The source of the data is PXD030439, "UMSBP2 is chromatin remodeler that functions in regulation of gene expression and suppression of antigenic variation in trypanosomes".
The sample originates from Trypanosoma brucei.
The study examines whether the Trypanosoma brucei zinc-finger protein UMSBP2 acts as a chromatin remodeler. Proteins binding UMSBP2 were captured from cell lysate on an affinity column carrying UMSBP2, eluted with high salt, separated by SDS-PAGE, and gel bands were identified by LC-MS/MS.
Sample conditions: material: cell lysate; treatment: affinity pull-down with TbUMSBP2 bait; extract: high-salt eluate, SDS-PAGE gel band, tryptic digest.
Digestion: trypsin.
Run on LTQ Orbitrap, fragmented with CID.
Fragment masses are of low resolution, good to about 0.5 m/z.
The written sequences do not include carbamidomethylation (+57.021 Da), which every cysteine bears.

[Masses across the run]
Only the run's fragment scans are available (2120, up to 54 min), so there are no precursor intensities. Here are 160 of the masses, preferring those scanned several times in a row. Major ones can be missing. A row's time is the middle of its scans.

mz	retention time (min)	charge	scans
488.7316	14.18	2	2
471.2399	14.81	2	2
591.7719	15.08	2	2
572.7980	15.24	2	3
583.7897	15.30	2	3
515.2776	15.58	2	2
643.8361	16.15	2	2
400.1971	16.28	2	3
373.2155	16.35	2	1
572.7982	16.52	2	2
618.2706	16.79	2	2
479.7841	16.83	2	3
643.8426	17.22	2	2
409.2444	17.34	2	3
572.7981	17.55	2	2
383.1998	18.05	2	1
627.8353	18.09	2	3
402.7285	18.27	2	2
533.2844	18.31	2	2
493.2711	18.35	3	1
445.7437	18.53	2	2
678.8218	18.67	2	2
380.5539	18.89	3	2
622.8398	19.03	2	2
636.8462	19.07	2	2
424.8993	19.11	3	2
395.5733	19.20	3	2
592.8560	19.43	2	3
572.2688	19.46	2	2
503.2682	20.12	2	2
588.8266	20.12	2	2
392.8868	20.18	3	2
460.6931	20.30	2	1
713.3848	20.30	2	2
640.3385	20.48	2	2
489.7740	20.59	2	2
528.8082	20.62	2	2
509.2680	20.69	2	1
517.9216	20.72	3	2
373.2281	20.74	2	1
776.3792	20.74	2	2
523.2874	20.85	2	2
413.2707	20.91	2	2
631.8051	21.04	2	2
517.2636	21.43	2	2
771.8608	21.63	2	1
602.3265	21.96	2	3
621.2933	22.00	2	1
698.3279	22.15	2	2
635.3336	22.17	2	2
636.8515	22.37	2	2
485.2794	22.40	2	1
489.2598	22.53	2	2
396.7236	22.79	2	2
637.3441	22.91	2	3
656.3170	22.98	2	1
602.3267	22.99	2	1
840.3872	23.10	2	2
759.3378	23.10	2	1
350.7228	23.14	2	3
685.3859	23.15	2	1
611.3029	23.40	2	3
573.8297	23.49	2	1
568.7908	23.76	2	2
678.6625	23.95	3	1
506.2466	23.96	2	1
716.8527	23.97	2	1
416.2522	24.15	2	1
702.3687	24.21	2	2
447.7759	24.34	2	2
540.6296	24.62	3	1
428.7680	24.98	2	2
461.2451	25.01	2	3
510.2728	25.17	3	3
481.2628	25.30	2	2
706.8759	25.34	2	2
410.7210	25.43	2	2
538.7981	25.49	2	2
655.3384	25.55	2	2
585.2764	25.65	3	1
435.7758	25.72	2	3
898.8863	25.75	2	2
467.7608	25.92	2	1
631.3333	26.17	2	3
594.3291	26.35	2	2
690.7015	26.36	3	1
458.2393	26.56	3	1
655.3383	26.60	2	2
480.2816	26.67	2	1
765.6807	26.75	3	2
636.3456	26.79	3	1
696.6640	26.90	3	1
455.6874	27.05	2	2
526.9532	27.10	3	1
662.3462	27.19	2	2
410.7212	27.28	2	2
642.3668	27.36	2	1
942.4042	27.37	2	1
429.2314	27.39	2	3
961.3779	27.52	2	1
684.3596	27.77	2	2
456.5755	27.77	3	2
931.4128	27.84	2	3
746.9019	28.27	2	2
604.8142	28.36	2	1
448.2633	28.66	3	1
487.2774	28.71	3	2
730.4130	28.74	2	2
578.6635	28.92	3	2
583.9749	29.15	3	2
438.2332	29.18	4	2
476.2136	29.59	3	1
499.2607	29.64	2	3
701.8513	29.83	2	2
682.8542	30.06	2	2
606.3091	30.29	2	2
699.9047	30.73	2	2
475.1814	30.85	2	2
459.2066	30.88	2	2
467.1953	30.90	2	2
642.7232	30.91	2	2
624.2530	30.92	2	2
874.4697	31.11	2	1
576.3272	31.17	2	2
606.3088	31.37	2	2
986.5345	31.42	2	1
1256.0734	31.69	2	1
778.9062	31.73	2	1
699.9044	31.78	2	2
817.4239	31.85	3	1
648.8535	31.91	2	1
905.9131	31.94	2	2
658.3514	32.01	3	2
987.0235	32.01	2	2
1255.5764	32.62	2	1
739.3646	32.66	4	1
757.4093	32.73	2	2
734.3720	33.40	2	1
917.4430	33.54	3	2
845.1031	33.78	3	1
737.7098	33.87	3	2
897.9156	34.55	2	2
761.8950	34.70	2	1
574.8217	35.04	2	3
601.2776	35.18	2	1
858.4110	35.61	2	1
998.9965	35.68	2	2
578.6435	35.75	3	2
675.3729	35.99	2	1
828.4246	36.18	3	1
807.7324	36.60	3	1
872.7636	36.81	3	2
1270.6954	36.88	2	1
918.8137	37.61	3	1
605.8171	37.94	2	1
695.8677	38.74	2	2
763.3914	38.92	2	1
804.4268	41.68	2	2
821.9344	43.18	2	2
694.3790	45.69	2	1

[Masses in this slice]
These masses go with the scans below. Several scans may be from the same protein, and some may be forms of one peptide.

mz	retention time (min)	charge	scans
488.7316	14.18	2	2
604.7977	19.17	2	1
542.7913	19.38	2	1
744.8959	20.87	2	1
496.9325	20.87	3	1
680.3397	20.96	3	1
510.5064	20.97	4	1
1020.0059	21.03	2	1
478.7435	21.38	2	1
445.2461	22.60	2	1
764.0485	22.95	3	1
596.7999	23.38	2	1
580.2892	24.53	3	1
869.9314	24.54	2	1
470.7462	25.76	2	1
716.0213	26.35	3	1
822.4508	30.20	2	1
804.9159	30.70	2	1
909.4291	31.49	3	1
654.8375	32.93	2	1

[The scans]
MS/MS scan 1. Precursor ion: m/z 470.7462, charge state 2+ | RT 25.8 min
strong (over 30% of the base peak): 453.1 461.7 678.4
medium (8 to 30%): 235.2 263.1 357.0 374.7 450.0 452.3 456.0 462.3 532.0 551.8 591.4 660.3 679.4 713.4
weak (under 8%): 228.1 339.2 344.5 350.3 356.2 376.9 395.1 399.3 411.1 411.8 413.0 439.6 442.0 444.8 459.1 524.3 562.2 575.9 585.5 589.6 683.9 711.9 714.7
Peak assignments:
591.4,y5
678.4,y6 +S
263.1,b2 +VY
350.3,b3 +S
235.2,a2
461.7,precursor-H2O++
679.4,y6 isotope
Peptide: VYSLMAEK (confidence 70%)

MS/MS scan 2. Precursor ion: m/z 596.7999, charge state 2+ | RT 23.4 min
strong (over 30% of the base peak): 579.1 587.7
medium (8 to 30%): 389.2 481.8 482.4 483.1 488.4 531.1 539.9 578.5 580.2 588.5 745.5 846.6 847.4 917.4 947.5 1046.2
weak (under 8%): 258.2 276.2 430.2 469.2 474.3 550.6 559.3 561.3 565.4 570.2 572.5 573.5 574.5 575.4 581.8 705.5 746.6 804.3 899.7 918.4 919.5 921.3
Peak assignments:
276.2,y2 +EK
389.2,y3 +L
488.4,y4 +V
745.5,y6 +QE
846.6,y7 +T
947.5,y8 +T
474.3,y8++
539.9,y9++ +M
705.5,b7
804.3,b8 +V
917.4,b9 +L
258.2,y2-H2O
430.2,b5-H2O
587.7,precursor-H2O++
746.6,y6 isotope
847.4,y7 isotope
918.4,b9 isotope
Peptide: GGMTTQEVLEK (confidence 99%)

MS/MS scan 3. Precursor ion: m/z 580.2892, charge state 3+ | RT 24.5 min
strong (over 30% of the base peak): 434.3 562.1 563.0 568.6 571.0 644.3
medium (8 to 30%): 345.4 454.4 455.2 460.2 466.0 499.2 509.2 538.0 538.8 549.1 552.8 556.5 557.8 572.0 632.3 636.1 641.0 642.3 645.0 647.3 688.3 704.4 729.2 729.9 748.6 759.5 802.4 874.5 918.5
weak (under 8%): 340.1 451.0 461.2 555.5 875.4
Peak assignments:
434.3,y4
647.3,y6 +NV
704.4,y7 +G
641.0,y12++
748.6,y14++ +NT
340.1,b3-H2O
918.5,b8-H2O
644.3,b12-H2O++
Peptide: ENNTVHLQVGNVGDSR (confidence 90%)

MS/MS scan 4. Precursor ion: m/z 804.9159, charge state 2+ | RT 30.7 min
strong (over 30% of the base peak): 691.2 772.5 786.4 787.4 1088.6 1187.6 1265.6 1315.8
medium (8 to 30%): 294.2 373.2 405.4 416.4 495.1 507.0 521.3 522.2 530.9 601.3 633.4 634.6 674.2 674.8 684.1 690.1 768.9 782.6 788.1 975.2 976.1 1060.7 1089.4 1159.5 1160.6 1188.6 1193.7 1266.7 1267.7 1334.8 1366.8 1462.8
Peak assignments:
294.2,y2 +FK
521.3,y4 +VQ
1193.7,y10
416.4,b4
1088.6,b10
1187.6,b11 +V
1315.8,b12 +Q
1462.8,b13 +F
405.4,y3-NH3
601.3,a6
1089.4,b10 isotope
1188.6,b11 isotope
Peptide: GSRDNVSCVIVQFK (confidence 90%)

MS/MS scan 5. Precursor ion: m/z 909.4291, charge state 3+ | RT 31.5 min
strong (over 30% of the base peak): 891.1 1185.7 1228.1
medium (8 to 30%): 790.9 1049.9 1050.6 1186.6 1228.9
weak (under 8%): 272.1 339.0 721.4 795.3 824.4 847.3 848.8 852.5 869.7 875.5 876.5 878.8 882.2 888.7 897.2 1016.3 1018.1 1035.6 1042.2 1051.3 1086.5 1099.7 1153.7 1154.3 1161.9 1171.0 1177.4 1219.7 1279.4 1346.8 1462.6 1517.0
Peak assignments: none made
Peptide: not identified

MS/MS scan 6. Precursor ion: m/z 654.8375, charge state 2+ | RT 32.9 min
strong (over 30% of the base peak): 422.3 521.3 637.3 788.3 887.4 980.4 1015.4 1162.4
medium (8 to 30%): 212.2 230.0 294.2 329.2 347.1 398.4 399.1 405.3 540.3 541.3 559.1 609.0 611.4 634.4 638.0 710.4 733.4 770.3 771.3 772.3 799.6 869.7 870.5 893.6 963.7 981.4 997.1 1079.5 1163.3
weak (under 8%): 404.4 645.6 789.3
Relative to scan 4, this peptide measures about 300.16 Da lighter. Shared peaks include scan 4's y2 and y4. Moved by the same mass: that scan's b10 to 788.3 (b7 here), b11 to 887.4 (b8 here), b12 to 1015.4 (b9 here), b13 to 1162.4 (b10 here), y10 to 893.6 (y7 here).
Peak assignments:
294.2,y2 +FK
422.3,y3 +Q
521.3,y4 +V
634.4,y5 +I
733.4,y6 +V
893.6,y7 +C
980.4,y8 +S
1079.5,y9 +V
540.3,y9++
230.0,b2 +DN
329.2,b3 +V
788.3,b7
887.4,b8 +V
1015.4,b9 +Q
1162.4,b10 +F
404.4,y3-H2O
405.3,y3-NH3
399.1,b4-NH3
559.1,b5-NH3
770.3,b7-H2O
771.3,b7-NH3
870.5,b8-NH3
645.6,precursor-H2O++
772.3,b7-NH3 isotope
789.3,b7 isotope
981.4,y8 isotope
1163.3,b10 isotope
Peptide: DNVSCVIVQFK (confidence 99%)

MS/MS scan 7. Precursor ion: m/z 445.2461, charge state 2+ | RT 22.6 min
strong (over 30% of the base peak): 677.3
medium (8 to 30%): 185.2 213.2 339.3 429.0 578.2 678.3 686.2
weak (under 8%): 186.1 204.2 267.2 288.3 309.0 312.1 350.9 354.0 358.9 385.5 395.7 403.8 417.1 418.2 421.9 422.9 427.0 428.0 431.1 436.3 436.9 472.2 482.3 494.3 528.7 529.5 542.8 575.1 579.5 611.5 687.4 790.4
Peak assignments:
204.2,y2 +GK
418.2,y4 +VD
578.2,y5 +C
677.3,y6 +V
339.3,y6++
790.4,y7 +L
395.7,y7++
213.2,b2 +VL
312.1,b3 +V
472.2,b4 +C
686.2,b6 +VD
185.2,a2
436.3,precursor-H2O++
678.3,y6 isotope
687.4,b6 isotope
Peptide: VLVCVDGK (confidence 99%)

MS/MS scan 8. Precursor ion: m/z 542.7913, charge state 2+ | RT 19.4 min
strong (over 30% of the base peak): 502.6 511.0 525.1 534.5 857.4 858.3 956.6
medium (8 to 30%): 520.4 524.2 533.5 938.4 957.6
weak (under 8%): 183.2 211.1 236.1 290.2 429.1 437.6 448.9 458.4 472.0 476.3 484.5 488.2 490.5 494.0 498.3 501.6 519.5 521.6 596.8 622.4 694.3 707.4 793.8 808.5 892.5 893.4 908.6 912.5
Peak assignments:
694.3,y6
857.4,y7 +Y
956.6,y8 +V
938.4,b8
476.3,y4-H2O
211.1,b2-NH3
533.5,precursor-H2O++
858.3,y7 isotope
957.6,y8 isotope
Peptide: KVYSLM(+15.99)AEK (confidence 80%)

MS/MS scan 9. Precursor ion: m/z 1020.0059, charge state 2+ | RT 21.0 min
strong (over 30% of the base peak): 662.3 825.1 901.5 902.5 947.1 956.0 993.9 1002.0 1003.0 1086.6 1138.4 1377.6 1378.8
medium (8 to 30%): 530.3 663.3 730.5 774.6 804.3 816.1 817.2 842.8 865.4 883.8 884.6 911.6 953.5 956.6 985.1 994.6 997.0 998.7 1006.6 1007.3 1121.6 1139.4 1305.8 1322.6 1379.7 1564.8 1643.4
Peak assignments:
901.5,y9
1086.6,y11 +AN
1377.6,y13 +YK
825.1,y15++ +RD
662.3,b6
953.5,b8 +YK
1138.4,b10 +AN
1322.6,b12 +PS
1564.8,b15 +GGQ
947.1,b18++ +LSQ
816.1,y15-H2O++
530.3,b5-NH3
1006.6,b9-H2O
663.3,b6 isotope
902.5,y9 isotope
1139.4,b10 isotope
Peptide: AFGDRDYKANPSGGQLSQK (confidence 98%)

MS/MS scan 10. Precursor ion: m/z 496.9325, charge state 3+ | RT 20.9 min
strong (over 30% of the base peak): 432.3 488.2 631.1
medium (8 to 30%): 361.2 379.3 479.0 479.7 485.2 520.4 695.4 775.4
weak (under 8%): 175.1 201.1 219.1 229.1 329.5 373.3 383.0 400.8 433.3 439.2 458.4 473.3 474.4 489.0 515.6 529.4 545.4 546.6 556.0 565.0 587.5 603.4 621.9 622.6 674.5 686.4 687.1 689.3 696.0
Peak assignments:
175.1,y1 +R
361.2,y3 +VS
432.3,y4 +A
545.4,y5 +L
689.3,y7 +GS
587.5,y11++
631.1,y12++ +S
695.4,y13++ +E
229.1,b2 +VE
400.8,b7++
529.4,b10++ +GSL
520.4,b10-H2O++
201.1,a2
433.3,y4 isotope
Peptide: VESNRVDGSLAVSR (confidence 99%)

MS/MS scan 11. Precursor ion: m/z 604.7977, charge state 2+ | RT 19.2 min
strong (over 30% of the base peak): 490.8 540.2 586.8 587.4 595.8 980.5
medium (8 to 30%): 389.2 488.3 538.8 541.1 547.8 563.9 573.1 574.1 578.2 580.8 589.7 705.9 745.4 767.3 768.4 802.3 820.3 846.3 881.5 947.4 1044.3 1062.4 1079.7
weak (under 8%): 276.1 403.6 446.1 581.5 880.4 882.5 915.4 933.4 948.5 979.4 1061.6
Relative to scan 2, the neutral mass is about 16.00 Da heavier. The peaks in common include that scan's y2, y3, y4, y6, y7 and y8. Shifted by that mass, divided by the ion's charge: scan 2's b8 to 820.3, b9 to 933.4, y9++ to 547.8.
Peak assignments:
276.1,y2 +EK
389.2,y3 +L
488.3,y4 +V
745.4,y6 +QE
846.3,y7 +T
947.4,y8 +T
547.8,y9++ +M(+15.99)
820.3,b8
933.4,b9 +L
1062.4,b10 +E
538.8,y9-H2O++
446.1,b5-H2O
574.1,b6-H2O
802.3,b8-H2O
915.4,b9-H2O
595.8,precursor-H2O++
948.5,y8 isotope
Peptide: GGM(+15.99)TTQEVLEK (confidence 99%)

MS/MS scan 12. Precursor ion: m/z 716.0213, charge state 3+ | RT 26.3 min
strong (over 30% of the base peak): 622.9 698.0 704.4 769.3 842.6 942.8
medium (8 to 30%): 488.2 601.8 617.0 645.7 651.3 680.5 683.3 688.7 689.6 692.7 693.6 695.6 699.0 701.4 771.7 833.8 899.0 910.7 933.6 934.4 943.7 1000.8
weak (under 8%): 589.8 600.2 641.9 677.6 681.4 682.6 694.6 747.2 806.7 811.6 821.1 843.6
Peak assignments:
488.2,y4
769.3,y14++
842.6,y15++ +M(+15.99)
899.0,y16++ +L
942.8,y17++ +S
683.3,y18+++ +Y
651.3,b12++
701.4,b13++ +T
1000.8,b18++
933.6,y17-H2O++
641.9,b12-H2O++
821.1,b15-H2O++
Peptide: VYSLM(+15.99)AEKGGM(+15.99)TTQEVLEK (confidence 99%)

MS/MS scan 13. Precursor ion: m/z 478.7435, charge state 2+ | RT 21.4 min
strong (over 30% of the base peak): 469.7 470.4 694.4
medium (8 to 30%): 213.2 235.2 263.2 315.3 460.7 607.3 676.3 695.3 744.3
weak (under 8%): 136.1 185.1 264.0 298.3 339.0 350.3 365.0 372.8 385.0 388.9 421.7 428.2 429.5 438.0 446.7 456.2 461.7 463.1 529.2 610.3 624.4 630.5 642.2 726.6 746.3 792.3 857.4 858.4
Peak assignments:
607.3,y5
694.4,y6 +S
857.4,y7 +Y
263.2,b2 +VY
463.1,b4 +SL
610.3,b5 +M(+15.99)
676.3,y6-H2O
235.2,a2
469.7,precursor-H2O++
136.1,Y immonium
695.3,y6 isotope
858.4,y7 isotope
Peptide: VYSLM(+15.99)AEK (confidence 99%)

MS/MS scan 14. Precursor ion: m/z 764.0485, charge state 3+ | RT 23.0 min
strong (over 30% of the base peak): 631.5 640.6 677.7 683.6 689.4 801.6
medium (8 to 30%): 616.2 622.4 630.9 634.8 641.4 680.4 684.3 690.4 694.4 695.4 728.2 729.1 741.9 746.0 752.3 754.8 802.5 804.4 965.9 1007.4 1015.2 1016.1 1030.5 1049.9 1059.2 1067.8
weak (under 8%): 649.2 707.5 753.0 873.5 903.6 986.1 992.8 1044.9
Compared with scan 10, the neutral mass is about 801.35 Da heavier. Recurring here: that scan's y7, y12++ and y13++. Moved by the same mass, divided by the ion's charge: scan 10's b2 to 1030.5 (b9 here), b7++ to 801.6 (b14++ here).
Peak assignments:
689.4,y7
804.4,y8 +D
903.6,y9 +V
630.9,y12++ +SNR
695.4,y13++ +E
640.6,y18+++
683.6,y19+++ +E
1030.5,b9
616.2,b11++ +SN
694.4,b12++ +R
801.6,b14++ +VD
1015.2,b19++
690.4,y7 isotope
Peptide: IEECGGRVESNRVDGSLAVSR (confidence 98%)

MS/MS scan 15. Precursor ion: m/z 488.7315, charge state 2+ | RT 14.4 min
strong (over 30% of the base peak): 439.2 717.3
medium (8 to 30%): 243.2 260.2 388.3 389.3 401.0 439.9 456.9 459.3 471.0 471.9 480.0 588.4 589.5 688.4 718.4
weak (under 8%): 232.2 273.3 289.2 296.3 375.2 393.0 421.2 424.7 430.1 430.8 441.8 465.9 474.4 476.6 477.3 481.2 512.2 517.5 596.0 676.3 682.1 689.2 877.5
Peak assignments:
289.2,y2 +NR
388.3,y3 +V
459.3,y4 +A
588.4,y5 +E
717.3,y6 +E
877.5,y7 +C
439.2,y7++
260.2,b2 +VC
389.3,b3 +E
688.4,b6 +EAV
243.2,b2-NH3
232.2,a2
480.0,precursor-H2O++
589.5,y5 isotope
689.2,b6 isotope
718.4,y6 isotope
Peptide: VCEEAVNR (confidence 99%)

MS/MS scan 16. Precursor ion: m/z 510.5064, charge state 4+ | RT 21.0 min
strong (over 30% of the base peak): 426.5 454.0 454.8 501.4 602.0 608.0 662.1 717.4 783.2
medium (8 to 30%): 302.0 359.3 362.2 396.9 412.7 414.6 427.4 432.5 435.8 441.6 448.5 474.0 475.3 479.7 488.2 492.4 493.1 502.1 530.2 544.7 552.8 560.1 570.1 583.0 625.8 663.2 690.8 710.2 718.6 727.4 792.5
Peak assignments:
362.2,y3 +SQK
475.3,y4 +L
717.4,y7 +GGQ
570.1,b10++
783.2,b15++
530.2,b5-NH3
608.0,y12++ or y17+++
662.1,b12++ or b6
Peptide: AFGDRDYKANPSGGQLSQK (confidence 90%)

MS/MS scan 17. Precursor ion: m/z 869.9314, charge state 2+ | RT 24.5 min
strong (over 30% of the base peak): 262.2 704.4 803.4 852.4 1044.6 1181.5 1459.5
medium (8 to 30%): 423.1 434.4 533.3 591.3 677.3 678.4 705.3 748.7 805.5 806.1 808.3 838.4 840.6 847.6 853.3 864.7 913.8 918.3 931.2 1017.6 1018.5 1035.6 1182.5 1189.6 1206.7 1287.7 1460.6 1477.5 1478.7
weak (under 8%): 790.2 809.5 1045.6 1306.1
The same neutral mass as scan 3, in a different charge state and at about the same time. Recurring here: that scan's y4, y7 and y14++.
Peak assignments:
262.2,y2 +SR
434.4,y4 +GD
533.3,y5 +V
704.4,y7 +GN
803.4,y8 +V
1044.6,y10 +LQ
1181.5,y11 +H
591.3,y11++
748.7,y14++ +NTV
805.5,y15++ +N
808.3,b7
1035.6,b9 +QV
1206.7,b11 +GN
1477.5,b14 +VGD
677.3,b6-H2O
790.2,b7-H2O
1017.6,b9-H2O
1189.6,b11-NH3
1287.7,b12-H2O
705.3,y7 isotope
1045.6,y10 isotope
1182.5,y11 isotope
1478.7,b14 isotope
Peptide: ENNTVHLQVGNVGDSR (confidence 99%)

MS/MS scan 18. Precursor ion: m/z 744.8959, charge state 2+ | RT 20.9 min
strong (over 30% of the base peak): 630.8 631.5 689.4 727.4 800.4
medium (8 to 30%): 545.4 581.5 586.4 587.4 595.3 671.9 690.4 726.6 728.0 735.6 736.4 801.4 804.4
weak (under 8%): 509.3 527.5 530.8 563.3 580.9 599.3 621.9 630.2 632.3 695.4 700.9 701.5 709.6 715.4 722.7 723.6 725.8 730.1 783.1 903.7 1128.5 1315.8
The same neutral mass as scan 10, at another charge and at about the same time. The peaks in common include scan 10's y5, y7, y11++, y12++ and y13++.
Peak assignments:
545.4,y5
689.4,y7 +GS
804.4,y8 +D
903.7,y9 +V
587.4,y11++ +NR
630.8,y12++ +S
695.4,y13++ +E
586.4,b5
800.4,b7 +VD
1128.5,b11
527.5,y5-H2O
621.9,y12-H2O++
690.4,y7 isotope
801.4,b7 isotope
Peptide: VESNRVDGSLAVSR (confidence 99%)

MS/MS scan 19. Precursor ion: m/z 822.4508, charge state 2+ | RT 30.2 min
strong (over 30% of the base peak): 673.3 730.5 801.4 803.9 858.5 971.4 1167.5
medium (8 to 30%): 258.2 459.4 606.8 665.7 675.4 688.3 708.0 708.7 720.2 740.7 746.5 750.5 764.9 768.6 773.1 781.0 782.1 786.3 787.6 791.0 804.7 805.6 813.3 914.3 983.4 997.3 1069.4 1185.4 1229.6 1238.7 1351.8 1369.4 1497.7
Peak assignments:
459.4,y4
730.5,y7 +GDV
801.4,y8 +A
858.5,y9 +G
1229.6,y12 +EEI
665.7,y13++ +T
773.1,y15++ +LT
786.3,b7
914.3,b9 +GA
1185.4,b12 +GDV
1369.4,b14 +AL
1497.7,b15 +Q
258.2,y2-NH3
1167.5,b12-H2O
673.3,y6 or b6
971.4,y10 or b10
813.3,precursor-H2O++
Peptide: VLTTEEIGAGDVALQK (confidence 99%)

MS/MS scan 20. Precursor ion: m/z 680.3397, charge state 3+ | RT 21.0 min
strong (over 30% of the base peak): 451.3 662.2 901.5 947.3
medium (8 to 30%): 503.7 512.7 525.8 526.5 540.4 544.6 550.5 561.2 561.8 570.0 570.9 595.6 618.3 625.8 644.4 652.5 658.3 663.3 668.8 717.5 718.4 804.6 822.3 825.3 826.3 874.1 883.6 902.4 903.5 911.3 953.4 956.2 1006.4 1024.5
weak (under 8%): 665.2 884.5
The same neutral mass as scan 9, at another charge and at about the same time. Shared peaks include scan 9's b8, b18++ and y9.
Peak assignments:
901.5,y9
451.3,y9++
825.3,b7
953.4,b8 +K
1024.5,b9 +A
512.7,b9++
570.0,b10++ +N
618.3,b11++ +P
947.3,b18++
1006.4,b9-H2O
662.2,b6 or b12++
826.3,b7 isotope
902.4,y9 isotope
Peptide: AFGDRDYKANPSGGQLSQK (confidence 99%)

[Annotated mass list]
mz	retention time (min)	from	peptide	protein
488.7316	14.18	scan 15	VCEEAVNR	Protein phosphatase 2C, putative (Q387H4)
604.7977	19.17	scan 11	GGM(+15.99)TTQEVLEK	Protein phosphatase 2C, putative (Q387H4)
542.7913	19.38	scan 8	KVYSLM(+15.99)AEK (uncertain)	Protein phosphatase 2C, putative (Q387H4), if the peptide is right
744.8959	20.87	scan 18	VESNRVDGSLAVSR	Protein phosphatase 2C, putative (Q387H4)
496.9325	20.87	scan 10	VESNRVDGSLAVSR	Protein phosphatase 2C, putative (Q387H4)
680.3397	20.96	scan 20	AFGDRDYKANPSGGQLSQK	Protein phosphatase 2C, putative (Q387H4)
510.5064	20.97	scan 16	AFGDRDYKANPSGGQLSQK	Protein phosphatase 2C, putative (Q387H4)
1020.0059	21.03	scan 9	AFGDRDYKANPSGGQLSQK	Protein phosphatase 2C, putative (Q387H4)
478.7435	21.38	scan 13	VYSLM(+15.99)AEK	Protein phosphatase 2C, putative (Q387H4)
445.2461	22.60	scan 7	VLVCVDGK	Protein phosphatase 2C, putative (Q387H4)
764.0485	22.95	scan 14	IEECGGRVESNRVDGSLAVSR	Protein phosphatase 2C, putative (Q387H4)
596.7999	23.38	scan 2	GGMTTQEVLEK	Protein phosphatase 2C, putative (Q387H4)
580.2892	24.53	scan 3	ENNTVHLQVGNVGDSR	Protein phosphatase 2C, putative (Q387H4)
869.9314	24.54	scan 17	ENNTVHLQVGNVGDSR	Protein phosphatase 2C, putative (Q387H4)
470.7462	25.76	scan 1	VYSLMAEK (uncertain)	Protein phosphatase 2C, putative (Q387H4), if the peptide is right
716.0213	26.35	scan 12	VYSLM(+15.99)AEKGGM(+15.99)TTQEVLEK	Protein phosphatase 2C, putative (Q387H4)
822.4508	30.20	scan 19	VLTTEEIGAGDVALQK	Tb08.10J17.600
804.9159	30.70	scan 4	GSRDNVSCVIVQFK	Protein phosphatase 2C, putative (Q387H4)
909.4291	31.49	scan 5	unassigned	-
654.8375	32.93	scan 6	DNVSCVIVQFK	Protein phosphatase 2C, putative (Q387H4)

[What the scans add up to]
- Scans 2, 3, 4, 6, 7, 9, 10, 11, 12, 13, 14, 15, 16, 17, 18 and 20: 11 peptides of Protein phosphatase 2C, putative (Tb11.03.0390, Q387H4). These scans cover residues 116-139, 158-197, 255-276 and 305-323 of its 408 residues. Scans 1 and 8 may belong here too.